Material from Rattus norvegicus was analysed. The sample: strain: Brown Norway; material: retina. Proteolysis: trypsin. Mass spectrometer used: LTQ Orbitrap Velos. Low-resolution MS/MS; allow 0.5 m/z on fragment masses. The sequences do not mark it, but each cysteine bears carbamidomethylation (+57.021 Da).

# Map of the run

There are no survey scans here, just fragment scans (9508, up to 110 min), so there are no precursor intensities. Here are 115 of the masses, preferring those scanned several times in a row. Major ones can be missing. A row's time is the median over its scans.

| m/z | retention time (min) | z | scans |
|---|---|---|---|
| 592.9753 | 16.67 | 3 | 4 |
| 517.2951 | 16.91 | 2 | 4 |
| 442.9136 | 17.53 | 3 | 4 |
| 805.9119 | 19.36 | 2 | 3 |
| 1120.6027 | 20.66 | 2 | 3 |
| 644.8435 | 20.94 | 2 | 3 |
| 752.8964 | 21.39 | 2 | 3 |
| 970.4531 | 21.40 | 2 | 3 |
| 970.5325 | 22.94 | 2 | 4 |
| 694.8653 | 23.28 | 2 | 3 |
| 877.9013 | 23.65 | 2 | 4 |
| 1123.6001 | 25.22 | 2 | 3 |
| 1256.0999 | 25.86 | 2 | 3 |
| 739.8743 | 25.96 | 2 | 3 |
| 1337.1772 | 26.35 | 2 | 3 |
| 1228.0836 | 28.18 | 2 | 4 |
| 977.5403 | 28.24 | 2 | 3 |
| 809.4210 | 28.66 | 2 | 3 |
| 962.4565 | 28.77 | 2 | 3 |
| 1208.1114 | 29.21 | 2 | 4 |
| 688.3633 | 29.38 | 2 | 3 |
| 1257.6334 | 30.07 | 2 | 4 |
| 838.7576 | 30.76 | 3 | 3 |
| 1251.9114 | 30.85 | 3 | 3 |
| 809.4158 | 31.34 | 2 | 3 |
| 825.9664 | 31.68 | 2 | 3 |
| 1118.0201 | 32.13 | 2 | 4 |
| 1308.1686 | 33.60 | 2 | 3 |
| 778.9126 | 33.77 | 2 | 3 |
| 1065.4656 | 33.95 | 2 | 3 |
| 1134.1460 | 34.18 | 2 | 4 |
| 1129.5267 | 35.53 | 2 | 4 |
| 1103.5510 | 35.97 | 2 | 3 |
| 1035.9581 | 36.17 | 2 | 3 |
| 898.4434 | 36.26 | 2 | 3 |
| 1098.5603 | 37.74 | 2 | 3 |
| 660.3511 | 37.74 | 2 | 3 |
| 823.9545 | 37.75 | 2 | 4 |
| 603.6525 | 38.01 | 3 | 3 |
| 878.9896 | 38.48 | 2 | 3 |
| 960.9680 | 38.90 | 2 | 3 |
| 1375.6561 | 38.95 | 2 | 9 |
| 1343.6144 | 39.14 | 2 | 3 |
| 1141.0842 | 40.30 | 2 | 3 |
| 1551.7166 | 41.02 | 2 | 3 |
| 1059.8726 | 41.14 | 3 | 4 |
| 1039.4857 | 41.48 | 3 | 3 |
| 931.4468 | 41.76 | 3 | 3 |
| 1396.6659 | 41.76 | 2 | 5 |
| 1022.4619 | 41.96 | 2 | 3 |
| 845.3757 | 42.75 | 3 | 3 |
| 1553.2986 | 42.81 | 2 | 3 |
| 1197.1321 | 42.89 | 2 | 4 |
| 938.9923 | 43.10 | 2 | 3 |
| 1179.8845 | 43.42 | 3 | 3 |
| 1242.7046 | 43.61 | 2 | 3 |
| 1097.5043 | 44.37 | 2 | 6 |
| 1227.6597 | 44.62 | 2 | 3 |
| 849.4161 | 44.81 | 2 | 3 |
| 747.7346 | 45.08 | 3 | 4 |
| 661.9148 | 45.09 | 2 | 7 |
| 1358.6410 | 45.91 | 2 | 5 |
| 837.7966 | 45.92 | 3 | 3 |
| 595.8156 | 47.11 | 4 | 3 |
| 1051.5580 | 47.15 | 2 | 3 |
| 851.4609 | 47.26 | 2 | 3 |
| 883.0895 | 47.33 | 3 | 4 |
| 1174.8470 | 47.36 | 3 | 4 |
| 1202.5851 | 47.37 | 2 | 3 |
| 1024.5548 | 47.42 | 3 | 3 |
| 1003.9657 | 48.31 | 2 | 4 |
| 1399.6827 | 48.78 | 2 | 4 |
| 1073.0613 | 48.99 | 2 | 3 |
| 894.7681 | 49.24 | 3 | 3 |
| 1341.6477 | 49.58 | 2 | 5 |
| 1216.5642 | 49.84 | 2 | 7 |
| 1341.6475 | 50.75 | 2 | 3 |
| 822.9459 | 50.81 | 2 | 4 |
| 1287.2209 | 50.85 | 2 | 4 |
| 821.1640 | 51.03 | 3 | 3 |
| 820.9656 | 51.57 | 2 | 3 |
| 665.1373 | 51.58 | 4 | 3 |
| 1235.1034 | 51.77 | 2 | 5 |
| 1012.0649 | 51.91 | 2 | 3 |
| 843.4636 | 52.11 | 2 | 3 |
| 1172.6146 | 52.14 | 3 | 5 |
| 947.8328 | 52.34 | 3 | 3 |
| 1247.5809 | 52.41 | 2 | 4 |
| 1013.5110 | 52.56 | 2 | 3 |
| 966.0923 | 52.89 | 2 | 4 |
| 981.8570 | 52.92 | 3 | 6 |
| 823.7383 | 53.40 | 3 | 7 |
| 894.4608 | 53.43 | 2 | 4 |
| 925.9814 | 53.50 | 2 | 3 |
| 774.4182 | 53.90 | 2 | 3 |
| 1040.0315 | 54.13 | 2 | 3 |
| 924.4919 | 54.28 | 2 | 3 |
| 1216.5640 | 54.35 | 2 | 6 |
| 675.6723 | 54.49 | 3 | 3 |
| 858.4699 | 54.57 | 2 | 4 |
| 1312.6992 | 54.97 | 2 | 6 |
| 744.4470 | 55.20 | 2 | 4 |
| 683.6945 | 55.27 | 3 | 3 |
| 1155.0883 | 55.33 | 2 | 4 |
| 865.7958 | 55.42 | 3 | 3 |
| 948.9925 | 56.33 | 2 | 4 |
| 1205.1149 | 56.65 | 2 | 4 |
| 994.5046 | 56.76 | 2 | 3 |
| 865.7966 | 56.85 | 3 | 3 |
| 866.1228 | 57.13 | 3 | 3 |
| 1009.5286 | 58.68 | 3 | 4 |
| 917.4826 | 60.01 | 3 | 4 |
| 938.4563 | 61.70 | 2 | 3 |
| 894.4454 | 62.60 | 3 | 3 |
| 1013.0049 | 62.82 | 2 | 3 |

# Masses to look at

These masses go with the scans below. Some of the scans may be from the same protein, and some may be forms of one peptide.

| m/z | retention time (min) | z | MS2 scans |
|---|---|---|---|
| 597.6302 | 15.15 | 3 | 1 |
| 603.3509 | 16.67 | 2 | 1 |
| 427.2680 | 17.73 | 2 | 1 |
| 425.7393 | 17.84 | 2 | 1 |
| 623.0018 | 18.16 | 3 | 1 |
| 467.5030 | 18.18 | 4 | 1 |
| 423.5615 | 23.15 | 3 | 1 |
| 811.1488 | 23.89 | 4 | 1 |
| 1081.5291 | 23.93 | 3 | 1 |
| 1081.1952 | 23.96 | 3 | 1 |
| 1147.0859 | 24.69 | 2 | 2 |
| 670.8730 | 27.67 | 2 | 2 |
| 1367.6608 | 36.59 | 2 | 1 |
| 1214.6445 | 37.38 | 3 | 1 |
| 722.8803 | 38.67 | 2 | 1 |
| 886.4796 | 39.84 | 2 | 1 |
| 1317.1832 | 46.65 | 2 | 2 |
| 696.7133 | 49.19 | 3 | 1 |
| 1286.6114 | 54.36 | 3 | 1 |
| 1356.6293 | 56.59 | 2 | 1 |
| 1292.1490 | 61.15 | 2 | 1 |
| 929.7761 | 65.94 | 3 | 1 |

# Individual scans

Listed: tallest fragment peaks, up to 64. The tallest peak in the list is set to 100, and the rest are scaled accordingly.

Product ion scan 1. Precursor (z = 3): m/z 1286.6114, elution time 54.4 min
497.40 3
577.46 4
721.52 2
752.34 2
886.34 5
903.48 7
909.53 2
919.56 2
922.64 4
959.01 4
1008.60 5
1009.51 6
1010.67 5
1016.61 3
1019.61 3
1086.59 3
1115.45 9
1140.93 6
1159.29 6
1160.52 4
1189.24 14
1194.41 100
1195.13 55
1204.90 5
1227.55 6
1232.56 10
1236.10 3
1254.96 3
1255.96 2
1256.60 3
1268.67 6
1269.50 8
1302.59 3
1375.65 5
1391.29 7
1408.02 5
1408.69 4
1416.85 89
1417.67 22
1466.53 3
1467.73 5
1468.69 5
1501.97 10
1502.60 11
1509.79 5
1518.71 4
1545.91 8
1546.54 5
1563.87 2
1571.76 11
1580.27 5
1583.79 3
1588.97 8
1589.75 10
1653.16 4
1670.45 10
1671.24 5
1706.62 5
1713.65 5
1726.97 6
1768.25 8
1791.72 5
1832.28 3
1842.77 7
Assignments: {"752.34": "b7-NH3", "1009.51": "b10-NH3", "1194.41": "y30^3", "1232.56": "y31^3", "1269.50": "b22^2", "1416.85": "y22^2", "1466.53": "y23^2", "1501.97": "y24^2", "1509.79": "b14", "1588.97": "y26^2", "1670.45": "y27^2"}
Best hit: YNPGSYSSAVPLLCSYFFEEEPRQHLYSVFDR
Assignment confidence: 0.90
Lower-ranked matches: none
From: Retinol-binding protein 3 (Rbp3, G3V8Q4)

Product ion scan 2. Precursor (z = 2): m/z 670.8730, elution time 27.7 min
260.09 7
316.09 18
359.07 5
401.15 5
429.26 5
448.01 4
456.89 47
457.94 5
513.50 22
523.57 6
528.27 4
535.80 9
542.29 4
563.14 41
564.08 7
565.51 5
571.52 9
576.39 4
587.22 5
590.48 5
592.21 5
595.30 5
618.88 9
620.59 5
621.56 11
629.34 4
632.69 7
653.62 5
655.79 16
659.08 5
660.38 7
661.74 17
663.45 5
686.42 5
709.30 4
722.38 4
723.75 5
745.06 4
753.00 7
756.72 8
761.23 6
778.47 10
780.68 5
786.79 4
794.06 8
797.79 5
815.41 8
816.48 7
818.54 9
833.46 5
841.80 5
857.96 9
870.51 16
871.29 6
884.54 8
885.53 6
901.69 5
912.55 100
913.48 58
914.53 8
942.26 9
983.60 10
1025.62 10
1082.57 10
Assignments: {"316.09": "b3", "429.26": "b4", "456.89": "y8^2", "513.50": "y9^2", "563.14": "y10^2", "621.56": "y5", "661.74": "parent-H2O^2", "815.41": "y7", "833.46": "b8", "912.55": "y8", "913.48": "y8 M+1", "1025.62": "y9"}
Best hit: TDVLPGHLGYLR
Assignment confidence: 0.99
Lower-ranked matches: none
From: Retinol-binding protein 3 (Rbp3, G3V8Q4)

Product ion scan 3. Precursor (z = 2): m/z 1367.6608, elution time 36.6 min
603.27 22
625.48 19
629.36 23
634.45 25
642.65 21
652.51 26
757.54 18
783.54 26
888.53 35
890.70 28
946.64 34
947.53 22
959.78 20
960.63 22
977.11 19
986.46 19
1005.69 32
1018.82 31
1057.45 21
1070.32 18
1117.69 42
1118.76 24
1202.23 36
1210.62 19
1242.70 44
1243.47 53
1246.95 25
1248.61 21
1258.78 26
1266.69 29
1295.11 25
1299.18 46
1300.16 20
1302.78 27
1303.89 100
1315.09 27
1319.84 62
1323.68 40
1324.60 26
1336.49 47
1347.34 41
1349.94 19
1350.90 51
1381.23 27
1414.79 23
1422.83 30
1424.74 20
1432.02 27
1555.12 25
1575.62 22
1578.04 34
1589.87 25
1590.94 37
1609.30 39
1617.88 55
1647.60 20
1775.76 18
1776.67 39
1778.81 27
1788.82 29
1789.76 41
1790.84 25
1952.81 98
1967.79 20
Assignments: {"629.36": "y7-H2O", "757.54": "y8-H2O", "783.54": "b7", "888.53": "y9", "946.64": "b8", "947.53": "b8 M+1", "959.78": "y10", "1117.69": "b10", "1118.76": "b10 M+1", "1202.23": "b22^2", "1242.70": "y24^2", "1258.78": "y13", "1299.18": "y25^2", "1347.34": "b12", "1589.87": "b14", "1617.88": "y16", "1775.76": "b16", "1788.82": "y18"}
Best hit: HIDCASVYGNETEIGEALKESVGAGK
Assignment confidence: 0.90
Lower-ranked matches: none
From: Aldo-keto reductase family 1 member A1 (Akr1a1, P51635)

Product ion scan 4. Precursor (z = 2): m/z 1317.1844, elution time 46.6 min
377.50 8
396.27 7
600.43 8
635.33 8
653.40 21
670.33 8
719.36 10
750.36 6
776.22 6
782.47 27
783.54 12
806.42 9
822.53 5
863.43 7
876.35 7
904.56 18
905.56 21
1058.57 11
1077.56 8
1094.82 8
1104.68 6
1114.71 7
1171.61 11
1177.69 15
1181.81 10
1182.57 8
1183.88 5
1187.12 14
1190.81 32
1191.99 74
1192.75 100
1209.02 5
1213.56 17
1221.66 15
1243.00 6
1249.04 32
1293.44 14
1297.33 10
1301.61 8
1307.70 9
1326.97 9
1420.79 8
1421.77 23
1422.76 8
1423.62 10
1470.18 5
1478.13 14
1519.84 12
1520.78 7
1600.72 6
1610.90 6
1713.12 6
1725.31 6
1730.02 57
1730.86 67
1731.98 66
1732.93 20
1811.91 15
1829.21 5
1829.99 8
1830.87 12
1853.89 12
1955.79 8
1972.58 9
Assignments: {"782.47": "y8", "783.54": "y8 M+1", "876.35": "a10", "904.56": "b10", "1191.99": "y24^2", "1213.56": "b13", "1249.04": "y25^2", "1307.70": "y12", "1420.79": "y13", "1519.84": "y14", "1520.78": "y14 M+1", "1730.02": "y16", "1730.86": "y16 M+1", "1811.91": "y17-NH3", "1829.21": "y17"}
Best hit: HNPGGPSSAVPLVLSYFQGPEAGPVR
Assignment confidence: 0.90
Lower-ranked matches: none
From: Retinol-binding protein 3 (Rbp3, G3V8Q4)

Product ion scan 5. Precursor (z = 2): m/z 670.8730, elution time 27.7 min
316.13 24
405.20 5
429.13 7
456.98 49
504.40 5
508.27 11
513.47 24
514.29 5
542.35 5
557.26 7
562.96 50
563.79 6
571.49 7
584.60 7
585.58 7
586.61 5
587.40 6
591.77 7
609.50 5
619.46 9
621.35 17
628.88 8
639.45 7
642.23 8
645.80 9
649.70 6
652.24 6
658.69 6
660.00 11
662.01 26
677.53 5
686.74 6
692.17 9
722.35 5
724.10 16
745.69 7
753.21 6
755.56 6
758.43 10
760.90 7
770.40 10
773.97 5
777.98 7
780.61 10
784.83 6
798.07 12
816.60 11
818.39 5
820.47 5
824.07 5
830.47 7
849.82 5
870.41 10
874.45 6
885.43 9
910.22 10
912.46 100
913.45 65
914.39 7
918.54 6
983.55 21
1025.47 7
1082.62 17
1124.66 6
The same precursor as scan 2 and at about the same time. Recurring here: that scan's b3, b4, y5, y8, y8^2, y9^2 and y10^2.
Assignments: {"316.13": "b3", "429.13": "b4", "456.98": "y8^2", "508.27": "y4 or b5-H2O", "513.47": "y9^2", "562.96": "y10^2", "621.35": "y5", "662.01": "parent-H2O^2", "758.43": "y6", "912.46": "y8", "913.45": "y8 M+1", "1124.66": "y10"}
Best hit: TDVLPGHLGYLR
Assignment confidence: 0.99
Lower-ranked matches: none
From: Retinol-binding protein 3 (Rbp3, G3V8Q4)

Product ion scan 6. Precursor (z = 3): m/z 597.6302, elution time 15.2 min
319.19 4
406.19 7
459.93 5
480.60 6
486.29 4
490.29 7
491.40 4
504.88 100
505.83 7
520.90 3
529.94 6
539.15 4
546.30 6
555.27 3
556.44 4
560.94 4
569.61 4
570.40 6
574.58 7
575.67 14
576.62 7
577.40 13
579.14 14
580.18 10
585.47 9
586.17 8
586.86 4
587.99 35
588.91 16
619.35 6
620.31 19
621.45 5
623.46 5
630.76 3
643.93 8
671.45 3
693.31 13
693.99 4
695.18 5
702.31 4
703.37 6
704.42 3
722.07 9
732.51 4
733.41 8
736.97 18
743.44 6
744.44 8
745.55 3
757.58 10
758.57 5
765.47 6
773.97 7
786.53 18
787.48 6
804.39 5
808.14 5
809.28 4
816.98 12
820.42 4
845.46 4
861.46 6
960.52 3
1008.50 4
Assignments: {"406.19": "y4", "504.88": "y5", "505.83": "y5 M+1", "546.30": "b5", "577.40": "b11-H2O^2", "586.17": "b11^2", "620.31": "y6", "621.45": "y6 M+1", "623.46": "y12^2", "693.31": "b13^2", "733.41": "y7", "736.97": "b14^2 or y14^2", "816.98": "y15^2", "820.42": "y8"}
Best hit: SACKVPAQESLDVSGSR
Assignment confidence: 0.99
Lower-ranked matches: none
From: Cyclin-dependent kinase inhibitor 1B (Cdkn1b, A0ABK0LCD0)

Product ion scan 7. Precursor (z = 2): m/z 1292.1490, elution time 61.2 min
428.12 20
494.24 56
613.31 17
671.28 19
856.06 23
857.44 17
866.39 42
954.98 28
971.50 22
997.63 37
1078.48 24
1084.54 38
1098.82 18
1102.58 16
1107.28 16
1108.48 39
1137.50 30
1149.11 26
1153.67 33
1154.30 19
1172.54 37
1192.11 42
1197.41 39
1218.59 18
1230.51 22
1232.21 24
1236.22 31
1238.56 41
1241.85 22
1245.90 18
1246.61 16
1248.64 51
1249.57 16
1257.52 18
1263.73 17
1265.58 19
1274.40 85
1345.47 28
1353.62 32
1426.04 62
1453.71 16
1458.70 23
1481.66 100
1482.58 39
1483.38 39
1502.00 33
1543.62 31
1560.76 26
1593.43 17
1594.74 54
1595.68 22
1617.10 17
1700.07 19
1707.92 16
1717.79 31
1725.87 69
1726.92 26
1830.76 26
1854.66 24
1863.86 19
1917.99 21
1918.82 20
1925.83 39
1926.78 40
Assignments: {"494.24": "y4", "866.39": "y8", "971.50": "b10-H2O", "997.63": "y9", "1084.54": "b11-H2O or y21^2", "1102.58": "b11", "1108.48": "y10-NH3", "1192.11": "y23^2", "1230.51": "b13", "1238.56": "y11", "1345.47": "b14", "1353.62": "y12", "1458.70": "b15", "1481.66": "y14", "1482.58": "y14 M+1", "1594.74": "y15", "1595.68": "y15 M+1", "1717.79": "b17", "1725.87": "y16", "1726.92": "y16 M+1", "1830.76": "b18", "1917.99": "b19", "1918.82": "b19 M+1", "1925.83": "y18", "1926.78": "y18 M+1"}
Best hit: VTSEGALAEMLGADLQMLSGDPHLK
Assignment confidence: 0.99
Lower-ranked matches: none
From: Retinol-binding protein 3 (Rbp3, G3V8Q4)

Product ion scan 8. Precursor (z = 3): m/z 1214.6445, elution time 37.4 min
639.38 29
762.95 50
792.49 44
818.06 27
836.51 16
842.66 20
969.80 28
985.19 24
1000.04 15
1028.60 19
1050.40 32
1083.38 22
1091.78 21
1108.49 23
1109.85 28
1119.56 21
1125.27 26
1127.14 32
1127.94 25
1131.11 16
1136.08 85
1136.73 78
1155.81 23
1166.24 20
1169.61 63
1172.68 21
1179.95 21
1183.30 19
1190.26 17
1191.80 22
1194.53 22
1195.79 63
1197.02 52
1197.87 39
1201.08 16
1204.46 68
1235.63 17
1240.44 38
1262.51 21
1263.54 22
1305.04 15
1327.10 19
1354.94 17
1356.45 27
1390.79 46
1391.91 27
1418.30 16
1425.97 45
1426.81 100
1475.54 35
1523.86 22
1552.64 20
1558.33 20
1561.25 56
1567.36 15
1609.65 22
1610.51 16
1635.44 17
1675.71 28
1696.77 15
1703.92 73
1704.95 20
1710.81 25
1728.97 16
Assignments: {"792.49": "b8", "1119.56": "b12", "1136.08": "y34^3", "1155.81": "y11", "1204.46": "y23^2", "1262.51": "y24^2", "1354.94": "y26^2", "1425.97": "y28^2", "1475.54": "y29^2", "1523.86": "y14", "1561.25": "y31^2"}
Best hit: HVGDLGNVAAGKDGVANVSIEDRVISLSGEHSIIGR
Assignment confidence: 0.90
Lower-ranked matches: none
From: Superoxide dismutase [Cu-Zn] (Sod1, P07632)

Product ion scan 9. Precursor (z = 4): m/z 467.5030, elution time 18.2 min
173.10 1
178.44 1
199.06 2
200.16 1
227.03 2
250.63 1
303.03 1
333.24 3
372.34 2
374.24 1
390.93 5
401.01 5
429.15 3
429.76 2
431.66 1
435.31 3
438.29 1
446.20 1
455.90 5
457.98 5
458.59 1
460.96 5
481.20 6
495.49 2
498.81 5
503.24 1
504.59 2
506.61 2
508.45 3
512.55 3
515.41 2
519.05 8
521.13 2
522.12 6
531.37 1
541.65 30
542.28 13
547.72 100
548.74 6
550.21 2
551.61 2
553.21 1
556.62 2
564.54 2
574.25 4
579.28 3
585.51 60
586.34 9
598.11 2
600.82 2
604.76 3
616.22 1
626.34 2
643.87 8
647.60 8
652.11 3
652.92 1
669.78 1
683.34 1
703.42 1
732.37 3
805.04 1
Assignments: {"541.65": "b14^3 or y14-H2O^3", "547.72": "y14^3", "574.25": "y5", "585.51": "y15^3", "647.60": "b11^2"}
Best hit: LLEAHYARPEIAEQAR
Assignment confidence: 0.90
Lower-ranked matches: none
From: Retinol-binding protein 3 (Rbp3, G3V8Q4)

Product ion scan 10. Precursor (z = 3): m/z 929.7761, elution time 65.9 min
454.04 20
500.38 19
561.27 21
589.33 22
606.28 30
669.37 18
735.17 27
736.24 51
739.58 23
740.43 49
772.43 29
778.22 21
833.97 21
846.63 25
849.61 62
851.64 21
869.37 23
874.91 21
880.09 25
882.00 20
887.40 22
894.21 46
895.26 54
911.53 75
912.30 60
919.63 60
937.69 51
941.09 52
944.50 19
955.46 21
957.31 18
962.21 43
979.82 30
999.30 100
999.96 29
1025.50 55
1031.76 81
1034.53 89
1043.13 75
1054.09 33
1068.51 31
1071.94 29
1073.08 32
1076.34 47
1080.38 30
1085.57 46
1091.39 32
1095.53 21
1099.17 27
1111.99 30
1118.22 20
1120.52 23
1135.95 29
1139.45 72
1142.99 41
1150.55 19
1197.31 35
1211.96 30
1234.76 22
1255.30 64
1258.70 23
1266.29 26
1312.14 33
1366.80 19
Assignments: {"589.33": "y11^2 or y5-NH3", "606.28": "y5", "740.43": "b12^2", "772.43": "y7-H2O", "882.00": "y16^2", "955.46": "y17^2", "999.30": "b17^2", "1025.50": "b8", "1091.39": "b19^2", "1120.52": "y10", "1312.14": "b23-H2O^2", "1366.80": "b11"}
Best hit: VLLDNYCFPEN(+0.98)LMGMQAAIEQAMK
Assignment confidence: 0.45
Lower-ranked matches: VLLDNYCFPENLMGMQAAIEQAMK picked at isotope +1 (0.05)
From: Retinol-binding protein 3 (Rbp3, G3V8Q4), if the peptide is right

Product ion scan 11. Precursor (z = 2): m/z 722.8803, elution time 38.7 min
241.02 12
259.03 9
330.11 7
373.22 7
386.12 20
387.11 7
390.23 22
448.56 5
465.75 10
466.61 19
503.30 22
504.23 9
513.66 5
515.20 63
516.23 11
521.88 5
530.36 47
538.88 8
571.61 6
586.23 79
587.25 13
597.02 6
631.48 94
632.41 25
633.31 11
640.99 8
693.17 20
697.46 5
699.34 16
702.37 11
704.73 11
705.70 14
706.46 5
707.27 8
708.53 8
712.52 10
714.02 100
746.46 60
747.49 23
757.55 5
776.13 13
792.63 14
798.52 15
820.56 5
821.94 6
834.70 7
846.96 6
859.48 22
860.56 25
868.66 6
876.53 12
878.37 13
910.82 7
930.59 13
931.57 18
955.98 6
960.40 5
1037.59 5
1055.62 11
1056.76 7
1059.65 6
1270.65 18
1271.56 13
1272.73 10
Assignments: {"373.22": "y3-NH3", "390.23": "y3", "504.23": "y4", "586.23": "b5", "587.25": "b5 M+1", "633.31": "y5", "699.34": "b6", "714.02": "parent-H2O^2", "746.46": "y6", "747.49": "y6 M+1", "859.48": "y7", "960.40": "y8", "1037.59": "b9-H2O", "1055.62": "b9", "1056.76": "b9 M+1", "1270.65": "b11", "1271.56": "b11 M+1"}
Best hit: QNKNTLLENSQR
Assignment confidence: 0.99
Lower-ranked matches: none
From: Spermatogenesis-associated protein 20 (Spata20, Q6T393)

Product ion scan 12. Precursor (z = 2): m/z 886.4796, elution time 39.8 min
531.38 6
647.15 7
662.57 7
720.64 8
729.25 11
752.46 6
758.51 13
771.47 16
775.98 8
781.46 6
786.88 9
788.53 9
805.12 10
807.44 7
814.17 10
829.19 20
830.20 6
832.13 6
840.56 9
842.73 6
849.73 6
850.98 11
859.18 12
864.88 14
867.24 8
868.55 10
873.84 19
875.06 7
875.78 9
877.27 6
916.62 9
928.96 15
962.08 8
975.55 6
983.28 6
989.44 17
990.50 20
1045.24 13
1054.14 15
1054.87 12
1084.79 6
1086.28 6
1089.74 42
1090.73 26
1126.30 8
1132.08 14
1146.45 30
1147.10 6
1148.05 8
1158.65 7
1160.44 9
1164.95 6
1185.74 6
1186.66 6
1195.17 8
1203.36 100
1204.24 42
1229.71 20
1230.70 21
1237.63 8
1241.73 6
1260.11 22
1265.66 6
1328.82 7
Assignments: {"531.38": "y5", "729.25": "y13^2", "771.47": "y7-NH3", "788.53": "y7", "829.19": "y15^2", "916.62": "y8", "1158.65": "y10", "1229.71": "y11", "1241.73": "b11", "1328.82": "y12"}
Best hit: DAEQVAELKQELSALK
Assignment confidence: 0.90
Lower-ranked matches: none
From: General vesicular transport factor p115 (Uso1, P41542)

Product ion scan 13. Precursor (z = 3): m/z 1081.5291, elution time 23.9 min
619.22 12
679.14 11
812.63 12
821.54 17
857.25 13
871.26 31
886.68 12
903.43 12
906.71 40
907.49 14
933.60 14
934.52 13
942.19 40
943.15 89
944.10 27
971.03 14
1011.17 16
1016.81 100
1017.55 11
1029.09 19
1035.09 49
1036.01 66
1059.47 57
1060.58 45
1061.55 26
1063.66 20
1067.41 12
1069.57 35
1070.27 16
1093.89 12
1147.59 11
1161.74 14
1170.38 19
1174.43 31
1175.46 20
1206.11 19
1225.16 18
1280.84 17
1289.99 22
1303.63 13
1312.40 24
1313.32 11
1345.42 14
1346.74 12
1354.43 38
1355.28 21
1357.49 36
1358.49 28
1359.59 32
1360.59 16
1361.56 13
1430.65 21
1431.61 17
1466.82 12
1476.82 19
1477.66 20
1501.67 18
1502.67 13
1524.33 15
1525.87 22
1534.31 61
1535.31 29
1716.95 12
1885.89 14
Assignments: {"619.22": "y5", "679.14": "b13^2", "821.54": "b16^2", "871.26": "b17^2", "886.68": "y18^2", "903.43": "y8", "906.71": "b18^2", "943.15": "y19^2", "1016.81": "y30^3", "1029.09": "y21^2", "1059.47": "y10", "1060.58": "y10 M+1", "1069.57": "y22-H2O^2", "1170.38": "b24^2", "1174.43": "y11", "1175.46": "y11 M+1", "1225.16": "y24^2", "1289.99": "y25^2", "1312.40": "b27^2", "1346.74": "b28-H2O^2", "1354.43": "y26^2", "1357.49": "b13", "1358.49": "b13 M+1", "1359.59": "y13", "1360.59": "y13 M+1", "1430.65": "y14", "1431.61": "y14 M+1", "1476.82": "b30^2", "1501.67": "y15", "1502.67": "y15 M+1", "1524.33": "y30^2", "1534.31": "b31^2"}
Best hit: HGGPADEERHVGDLGNVAAGKDGVANVSIEDR picked at isotope +1
Assignment confidence: 0.70
Lower-ranked matches: HGGPADEERHVGDLGN(+0.98)VAAGKDGVANVSIEDR (0.10)
From: Superoxide dismutase [Cu-Zn] (Sod1, P07632)

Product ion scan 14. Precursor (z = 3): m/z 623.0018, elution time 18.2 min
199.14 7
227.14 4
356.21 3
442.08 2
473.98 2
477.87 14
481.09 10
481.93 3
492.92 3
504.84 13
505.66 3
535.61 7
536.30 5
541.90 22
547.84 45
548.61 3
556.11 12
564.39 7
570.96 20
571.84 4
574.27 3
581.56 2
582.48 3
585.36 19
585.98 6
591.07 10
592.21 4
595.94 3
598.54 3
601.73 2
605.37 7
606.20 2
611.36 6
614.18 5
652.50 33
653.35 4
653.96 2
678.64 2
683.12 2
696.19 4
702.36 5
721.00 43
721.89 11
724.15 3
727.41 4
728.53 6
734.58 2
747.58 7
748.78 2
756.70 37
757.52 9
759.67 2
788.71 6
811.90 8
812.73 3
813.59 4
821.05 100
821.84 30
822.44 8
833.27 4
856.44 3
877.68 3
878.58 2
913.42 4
Same neutral mass as scan 9, at another charge and at about the same time. Shared peaks include scan 9's y5, y14^3 and y15^3.
Assignments: {"199.14": "a2", "227.14": "b2", "477.87": "b8^2", "481.09": "y12^3", "504.84": "y13^3", "547.84": "y14^3", "564.39": "b5", "570.96": "y10^2", "574.27": "y5", "585.36": "y15^3", "591.07": "b10^2", "652.50": "y11^2", "721.00": "y12^2", "727.41": "b6", "756.70": "y13^2", "821.05": "y14^2", "913.42": "y8"}
Best hit: LLEAHYARPEIAEQAR
Assignment confidence: 0.99
Lower-ranked matches: none
From: Retinol-binding protein 3 (Rbp3, G3V8Q4)

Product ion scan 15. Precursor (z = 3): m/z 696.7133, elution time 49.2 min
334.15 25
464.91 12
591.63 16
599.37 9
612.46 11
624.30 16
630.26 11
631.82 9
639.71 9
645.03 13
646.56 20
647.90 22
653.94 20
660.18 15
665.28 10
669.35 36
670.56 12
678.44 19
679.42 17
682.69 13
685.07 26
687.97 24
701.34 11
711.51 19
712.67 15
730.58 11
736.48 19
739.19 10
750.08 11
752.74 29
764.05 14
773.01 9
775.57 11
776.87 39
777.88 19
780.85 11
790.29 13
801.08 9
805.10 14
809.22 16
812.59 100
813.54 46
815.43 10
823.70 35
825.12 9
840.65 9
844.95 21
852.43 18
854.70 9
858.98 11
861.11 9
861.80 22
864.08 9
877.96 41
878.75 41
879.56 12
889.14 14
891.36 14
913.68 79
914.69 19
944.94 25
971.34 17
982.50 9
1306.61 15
Assignments: {"334.15": "b3", "591.63": "y11^2", "612.46": "y5", "653.94": "b12^2", "665.28": "b6", "669.35": "y6", "739.19": "b14^2", "776.87": "y14^2", "812.59": "y15^2", "877.96": "y16^2", "913.68": "y17^2", "971.34": "y18^2", "1306.61": "b12"}
Best hit: FDAMAELETVKAIGPQLVR
Assignment confidence: 0.99
Lower-ranked matches: none
From: Retinol-binding protein 3 (Rbp3, G3V8Q4)

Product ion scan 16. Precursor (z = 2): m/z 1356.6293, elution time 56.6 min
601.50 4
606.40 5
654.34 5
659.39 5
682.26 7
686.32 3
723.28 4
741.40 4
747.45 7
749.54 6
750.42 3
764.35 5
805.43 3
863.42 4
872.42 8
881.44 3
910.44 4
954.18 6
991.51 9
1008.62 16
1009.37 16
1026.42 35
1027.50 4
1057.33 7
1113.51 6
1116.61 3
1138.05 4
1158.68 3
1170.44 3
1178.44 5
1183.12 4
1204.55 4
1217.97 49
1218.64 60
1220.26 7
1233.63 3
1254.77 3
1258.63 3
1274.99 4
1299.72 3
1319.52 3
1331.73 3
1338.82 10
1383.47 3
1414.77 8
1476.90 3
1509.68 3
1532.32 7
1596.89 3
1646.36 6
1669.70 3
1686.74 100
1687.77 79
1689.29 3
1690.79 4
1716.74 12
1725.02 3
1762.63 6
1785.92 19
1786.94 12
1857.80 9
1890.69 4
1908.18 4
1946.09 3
Assignments: {"654.34": "a6", "659.39": "y5", "682.26": "b6", "741.40": "a7", "910.44": "b9-NH3", "1008.62": "b10-H2O", "1026.42": "b10", "1027.50": "b10 M+1", "1116.61": "y8", "1217.97": "y21^2", "1331.73": "b13-H2O", "1509.68": "b14", "1596.89": "b15", "1669.70": "y13-NH3", "1686.74": "y13", "1687.77": "y13 M+1", "1785.92": "y14", "1786.94": "y14 M+1"}
Best hit: YNPGSYSSAVPLLCSYFFEEEPR
Assignment confidence: 0.90
Lower-ranked matches: none
From: Retinol-binding protein 3 (Rbp3, G3V8Q4)

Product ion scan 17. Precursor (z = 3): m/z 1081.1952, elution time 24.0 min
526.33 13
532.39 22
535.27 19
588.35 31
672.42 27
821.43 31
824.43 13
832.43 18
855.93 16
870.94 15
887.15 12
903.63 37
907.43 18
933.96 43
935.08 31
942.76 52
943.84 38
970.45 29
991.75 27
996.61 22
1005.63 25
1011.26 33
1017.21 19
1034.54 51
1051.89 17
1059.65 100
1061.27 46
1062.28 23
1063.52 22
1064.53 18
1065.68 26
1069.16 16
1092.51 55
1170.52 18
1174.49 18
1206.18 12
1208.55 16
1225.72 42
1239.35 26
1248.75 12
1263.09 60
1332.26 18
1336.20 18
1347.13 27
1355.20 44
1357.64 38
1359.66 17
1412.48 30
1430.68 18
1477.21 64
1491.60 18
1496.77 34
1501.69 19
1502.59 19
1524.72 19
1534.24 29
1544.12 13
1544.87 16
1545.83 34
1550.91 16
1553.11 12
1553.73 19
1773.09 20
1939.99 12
Assignments: {"532.39": "y4", "535.27": "b6", "821.43": "b16^2", "832.43": "y7", "870.94": "b17^2", "903.63": "y8", "970.45": "b20^2", "991.75": "y20-H2O^2 or y29-H2O^3", "1034.54": "b21^2", "1059.65": "y10", "1092.51": "b22^2", "1170.52": "b24^2", "1174.49": "y11", "1263.09": "b26^2", "1357.64": "b13", "1359.66": "y13", "1412.48": "b29^2", "1430.68": "y14", "1477.21": "b30^2", "1501.69": "y15", "1502.59": "y15 M+1", "1524.72": "y30^2", "1534.24": "b31^2", "1553.11": "y31^2", "1939.99": "b20"}
Best hit: HGGPADEERHVGDLGNVAAGKDGVANVSIEDR
Assignment confidence: 0.99
Lower-ranked matches: none
From: Superoxide dismutase [Cu-Zn] (Sod1, P07632)

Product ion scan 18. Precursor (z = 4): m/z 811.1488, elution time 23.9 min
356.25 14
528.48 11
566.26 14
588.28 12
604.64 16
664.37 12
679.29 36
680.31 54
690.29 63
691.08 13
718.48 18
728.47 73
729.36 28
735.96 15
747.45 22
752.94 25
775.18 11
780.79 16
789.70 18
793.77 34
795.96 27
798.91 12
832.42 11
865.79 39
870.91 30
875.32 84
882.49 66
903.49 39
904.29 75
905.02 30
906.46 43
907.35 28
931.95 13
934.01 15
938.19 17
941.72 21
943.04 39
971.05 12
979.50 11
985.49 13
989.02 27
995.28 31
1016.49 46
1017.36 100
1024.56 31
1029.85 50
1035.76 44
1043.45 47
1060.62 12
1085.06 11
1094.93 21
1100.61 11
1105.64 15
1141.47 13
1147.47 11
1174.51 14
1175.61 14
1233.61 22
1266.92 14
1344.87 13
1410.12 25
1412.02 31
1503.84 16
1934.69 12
The same neutral mass as scan 17, in a different charge state and at about the same time. Shared peaks include scan 17's b17^2, y7, y8 and y11.
Assignments: {"604.64": "b18^3", "664.37": "b7", "679.29": "b13^2", "680.31": "y13^2", "690.29": "b21^3", "718.48": "y6", "728.47": "b22^3", "735.96": "b14^2", "747.45": "b23^3", "832.42": "y7", "870.91": "b17^2", "875.32": "b27^3", "903.49": "y8", "904.29": "b28^3", "906.46": "b18^2", "943.04": "y19^2", "985.49": "y9-NH3", "1016.49": "y30^3", "1035.76": "y31^3", "1147.47": "y23^2", "1174.51": "y11", "1412.02": "y27^2 or b29^2"}
Best hit: HGGPADEERHVGDLGNVAAGKDGVANVSIEDR
Assignment confidence: 0.99
Lower-ranked matches: none
From: Superoxide dismutase [Cu-Zn] (Sod1, P07632)

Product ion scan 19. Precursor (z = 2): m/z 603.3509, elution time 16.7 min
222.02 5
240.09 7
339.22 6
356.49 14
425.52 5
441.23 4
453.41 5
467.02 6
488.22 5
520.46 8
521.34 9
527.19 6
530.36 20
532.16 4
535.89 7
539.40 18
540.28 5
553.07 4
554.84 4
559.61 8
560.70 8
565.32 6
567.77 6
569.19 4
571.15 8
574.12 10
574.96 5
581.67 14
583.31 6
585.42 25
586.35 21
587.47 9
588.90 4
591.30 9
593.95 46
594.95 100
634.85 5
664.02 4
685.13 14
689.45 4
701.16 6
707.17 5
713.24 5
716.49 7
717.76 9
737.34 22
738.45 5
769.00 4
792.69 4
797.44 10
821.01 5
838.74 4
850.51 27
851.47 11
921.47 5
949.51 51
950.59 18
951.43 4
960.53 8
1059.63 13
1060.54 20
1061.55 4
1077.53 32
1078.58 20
Assignments: {"240.09": "b2-NH3", "339.22": "b3-NH3", "441.23": "a4", "521.34": "y4", "530.36": "b9^2 or y9-H2O^2", "539.40": "y9^2", "591.30": "y5-NH3", "593.95": "parent-H2O^2", "737.34": "y6", "738.45": "y6 M+1", "850.51": "y7", "851.47": "y7 M+1", "949.51": "y8", "950.59": "y8 M+1", "960.53": "b8", "1059.63": "b9", "1060.54": "y9-NH3", "1061.55": "y9-NH3 M+1", "1077.53": "y9", "1078.58": "y9 M+1"}
Best hit: KQVLESFQVK
Assignment confidence: 0.99
Lower-ranked matches: none
From: CD9 antigen (Cd9, P40241)

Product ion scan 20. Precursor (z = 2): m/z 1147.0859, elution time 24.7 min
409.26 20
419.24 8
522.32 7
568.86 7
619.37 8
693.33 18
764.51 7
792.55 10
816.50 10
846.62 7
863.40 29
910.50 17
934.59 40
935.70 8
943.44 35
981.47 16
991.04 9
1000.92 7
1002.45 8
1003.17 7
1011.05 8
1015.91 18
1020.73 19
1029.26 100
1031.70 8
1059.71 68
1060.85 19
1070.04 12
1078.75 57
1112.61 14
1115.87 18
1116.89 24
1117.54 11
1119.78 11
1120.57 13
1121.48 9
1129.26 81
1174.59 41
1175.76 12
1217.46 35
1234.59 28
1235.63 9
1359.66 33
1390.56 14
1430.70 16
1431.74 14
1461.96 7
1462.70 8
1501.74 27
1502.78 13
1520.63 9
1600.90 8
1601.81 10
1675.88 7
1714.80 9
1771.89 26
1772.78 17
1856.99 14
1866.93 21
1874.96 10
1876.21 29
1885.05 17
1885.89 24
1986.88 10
Compared with scan 17, this peptide measures about 948.41 Da lighter. Recurring here: scan 17's y10, y11, y13, y14 and y15. Moved by the same mass, divided by the ion's charge: that scan's b13 to 409.26 (b4 here), y31^2 to 1078.75 (y22^2 here).
Assignments: {"409.26": "b4", "419.24": "y3", "522.32": "b5", "619.37": "y5", "693.33": "b7", "764.51": "a8", "863.40": "b9", "934.59": "b10", "935.70": "b10 M+1", "943.44": "y19^2", "1000.92": "y20^2", "1002.45": "y9", "1029.26": "y21^2", "1059.71": "y10", "1060.85": "y10 M+1", "1078.75": "y22^2", "1174.59": "y11", "1175.76": "y11 M+1", "1234.59": "b13", "1235.63": "b13 M+1", "1359.66": "y13", "1390.56": "b15", "1430.70": "y14", "1431.74": "y14 M+1", "1501.74": "y15", "1502.78": "y15 M+1", "1600.90": "y16", "1714.80": "y17", "1771.89": "y18", "1772.78": "y18 M+1", "1856.99": "b20-H2O", "1866.93": "y19-H2O", "1874.96": "b20", "1885.05": "y19", "1885.89": "y19 M+1"}
Best hit: HVGDLGNVAAGKDGVANVSIEDR
Assignment confidence: 0.99
Lower-ranked matches: none
From: Superoxide dismutase [Cu-Zn] (Sod1, P07632)

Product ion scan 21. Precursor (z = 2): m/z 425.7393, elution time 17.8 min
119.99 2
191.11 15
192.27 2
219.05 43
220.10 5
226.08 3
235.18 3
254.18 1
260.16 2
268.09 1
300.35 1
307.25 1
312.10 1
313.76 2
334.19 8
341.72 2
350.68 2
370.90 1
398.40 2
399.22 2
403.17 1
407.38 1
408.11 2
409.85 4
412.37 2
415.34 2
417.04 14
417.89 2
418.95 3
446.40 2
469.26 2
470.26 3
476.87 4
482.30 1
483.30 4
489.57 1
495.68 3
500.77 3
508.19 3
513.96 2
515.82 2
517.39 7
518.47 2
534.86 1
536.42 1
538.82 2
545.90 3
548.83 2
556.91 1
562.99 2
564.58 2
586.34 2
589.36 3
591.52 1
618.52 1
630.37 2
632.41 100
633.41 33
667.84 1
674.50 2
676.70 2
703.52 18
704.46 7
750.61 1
Assignments: {"191.11": "a2", "219.05": "b2", "334.19": "b3", "417.04": "parent-H2O^2", "446.40": "y4", "517.39": "y5", "518.47": "y5 M+1", "632.41": "y6", "633.41": "y6 M+1", "703.52": "y7", "704.46": "b7"}
Best hit: FADASVLK
Assignment confidence: 0.99
Lower-ranked matches: none
From: Retinol-binding protein 3 (Rbp3, G3V8Q4)

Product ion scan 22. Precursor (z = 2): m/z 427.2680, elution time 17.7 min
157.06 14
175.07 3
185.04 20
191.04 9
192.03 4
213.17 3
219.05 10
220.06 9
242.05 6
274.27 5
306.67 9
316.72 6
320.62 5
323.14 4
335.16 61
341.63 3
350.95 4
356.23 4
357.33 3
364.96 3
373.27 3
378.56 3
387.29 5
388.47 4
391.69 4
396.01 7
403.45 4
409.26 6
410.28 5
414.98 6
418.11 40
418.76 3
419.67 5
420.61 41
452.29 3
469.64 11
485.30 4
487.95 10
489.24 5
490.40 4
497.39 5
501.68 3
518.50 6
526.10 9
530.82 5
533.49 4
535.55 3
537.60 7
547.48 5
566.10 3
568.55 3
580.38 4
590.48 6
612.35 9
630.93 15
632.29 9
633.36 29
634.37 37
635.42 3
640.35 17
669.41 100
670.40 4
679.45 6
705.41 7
Assignments: {"157.06": "a2 or y1-H2O", "175.07": "y1", "185.04": "b2", "242.05": "b3", "274.27": "y2", "306.67": "y5^2", "335.16": "y6^2", "387.29": "y3", "418.11": "parent-H2O^2", "580.38": "b6", "612.35": "y5", "669.41": "y6", "670.40": "y6 M+1", "679.45": "b7"}
Best hit: AIGPQLVR
Assignment confidence: 0.99
Lower-ranked matches: none
From: Retinol-binding protein 3 (Rbp3, G3V8Q4)

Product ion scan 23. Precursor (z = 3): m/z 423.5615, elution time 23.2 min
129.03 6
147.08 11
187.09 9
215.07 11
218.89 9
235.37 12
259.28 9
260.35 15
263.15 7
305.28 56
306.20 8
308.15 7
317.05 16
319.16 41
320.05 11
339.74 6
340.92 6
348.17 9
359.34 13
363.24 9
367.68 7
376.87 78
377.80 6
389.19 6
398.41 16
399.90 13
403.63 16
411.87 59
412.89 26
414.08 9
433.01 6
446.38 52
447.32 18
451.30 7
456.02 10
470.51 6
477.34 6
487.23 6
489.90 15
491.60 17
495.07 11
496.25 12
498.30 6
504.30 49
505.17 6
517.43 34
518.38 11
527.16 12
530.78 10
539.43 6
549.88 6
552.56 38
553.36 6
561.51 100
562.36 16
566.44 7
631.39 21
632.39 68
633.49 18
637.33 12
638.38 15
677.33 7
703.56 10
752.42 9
Compared with scan 21, the neutral mass is about 418.20 Da heavier. Recurring here: scan 21's y4, y5, y6 and y7. Shifted by that mass: that scan's b2 to 637.33 (b5 here), b3 to 752.42 (b6 here).
Assignments: {"147.08": "y1", "259.28": "y5^2", "260.35": "y2", "263.15": "b2", "317.05": "y6^2", "319.16": "b5^2", "359.34": "y3", "376.87": "b6^2", "446.38": "y4", "447.32": "y4 M+1", "456.02": "b8^2", "517.43": "y5", "518.38": "y5 M+1", "561.51": "y10^2", "566.44": "b4", "632.39": "y6", "633.49": "y6 M+1", "637.33": "b5", "703.56": "y7", "752.42": "b6"}
Best hit: FDRFADASVLK
Assignment confidence: 0.99
Lower-ranked matches: none
From: Retinol-binding protein 3 (Rbp3, G3V8Q4)

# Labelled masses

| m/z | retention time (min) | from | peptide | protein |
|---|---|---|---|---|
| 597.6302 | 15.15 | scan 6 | SACKVPAQESLDVSGSR | Cdkn1b |
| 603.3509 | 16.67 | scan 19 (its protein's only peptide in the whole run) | KQVLESFQVK | Cd9 (rests on one peptide) |
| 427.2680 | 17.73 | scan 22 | AIGPQLVR | Rbp3 |
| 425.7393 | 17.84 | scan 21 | FADASVLK | Rbp3 |
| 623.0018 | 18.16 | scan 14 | LLEAHYARPEIAEQAR | Rbp3 |
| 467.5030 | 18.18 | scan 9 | LLEAHYARPEIAEQAR | Rbp3 |
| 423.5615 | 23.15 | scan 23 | FDRFADASVLK | Rbp3 |
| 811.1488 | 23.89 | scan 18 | HGGPADEERHVGDLGNVAAGKDGVANVSIEDR | Sod1 |
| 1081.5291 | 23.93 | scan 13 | HGGPADEERHVGDLGNVAAGKDGVANVSIEDR picked at isotope +1 (uncertain) | Sod1 |
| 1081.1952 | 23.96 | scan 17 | HGGPADEERHVGDLGNVAAGKDGVANVSIEDR | Sod1 |
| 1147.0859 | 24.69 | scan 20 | HVGDLGNVAAGKDGVANVSIEDR | Sod1 |
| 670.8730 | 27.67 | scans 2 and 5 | TDVLPGHLGYLR | Rbp3 |
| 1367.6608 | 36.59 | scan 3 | HIDCASVYGNETEIGEALKESVGAGK | Akr1a1 |
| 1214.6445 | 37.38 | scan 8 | HVGDLGNVAAGKDGVANVSIEDRVISLSGEHSIIGR | Sod1 |
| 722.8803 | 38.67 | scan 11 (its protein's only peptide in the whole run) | QNKNTLLENSQR | Spata20 (rests on one peptide) |
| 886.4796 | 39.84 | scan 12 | DAEQVAELKQELSALK | Uso1 |
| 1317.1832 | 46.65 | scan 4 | HNPGGPSSAVPLVLSYFQGPEAGPVR | Rbp3 |
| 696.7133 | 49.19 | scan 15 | FDAMAELETVKAIGPQLVR | Rbp3 |
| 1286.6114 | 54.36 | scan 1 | YNPGSYSSAVPLLCSYFFEEEPRQHLYSVFDR | Rbp3 |
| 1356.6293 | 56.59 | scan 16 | YNPGSYSSAVPLLCSYFFEEEPR | Rbp3 |
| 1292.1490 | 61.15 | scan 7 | VTSEGALAEMLGADLQMLSGDPHLK | Rbp3 |
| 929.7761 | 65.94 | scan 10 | VLLDNYCFPEN(+0.98)LMGMQAAIEQAMK (only a guess) | Rbp3, if the peptide is right |

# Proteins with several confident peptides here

- Scans 1, 2, 4, 5, 7, 9, 14, 15, 16, 21, 22 and 23: 10 peptides of Retinol-binding protein 3 (Rbp3, G3V8Q4). These scans cover residues 442-452, 478-503, 644-659, 734-764, 782-813 and 973-997 of its 1234 residues. Scan 10 may belong here too.
- Scans 8, 13, 17, 18 and 20: 3 peptides of Superoxide dismutase [Cu-Zn] (Sod1, P07632). These scans cover residues 72-116 of its 154 residues.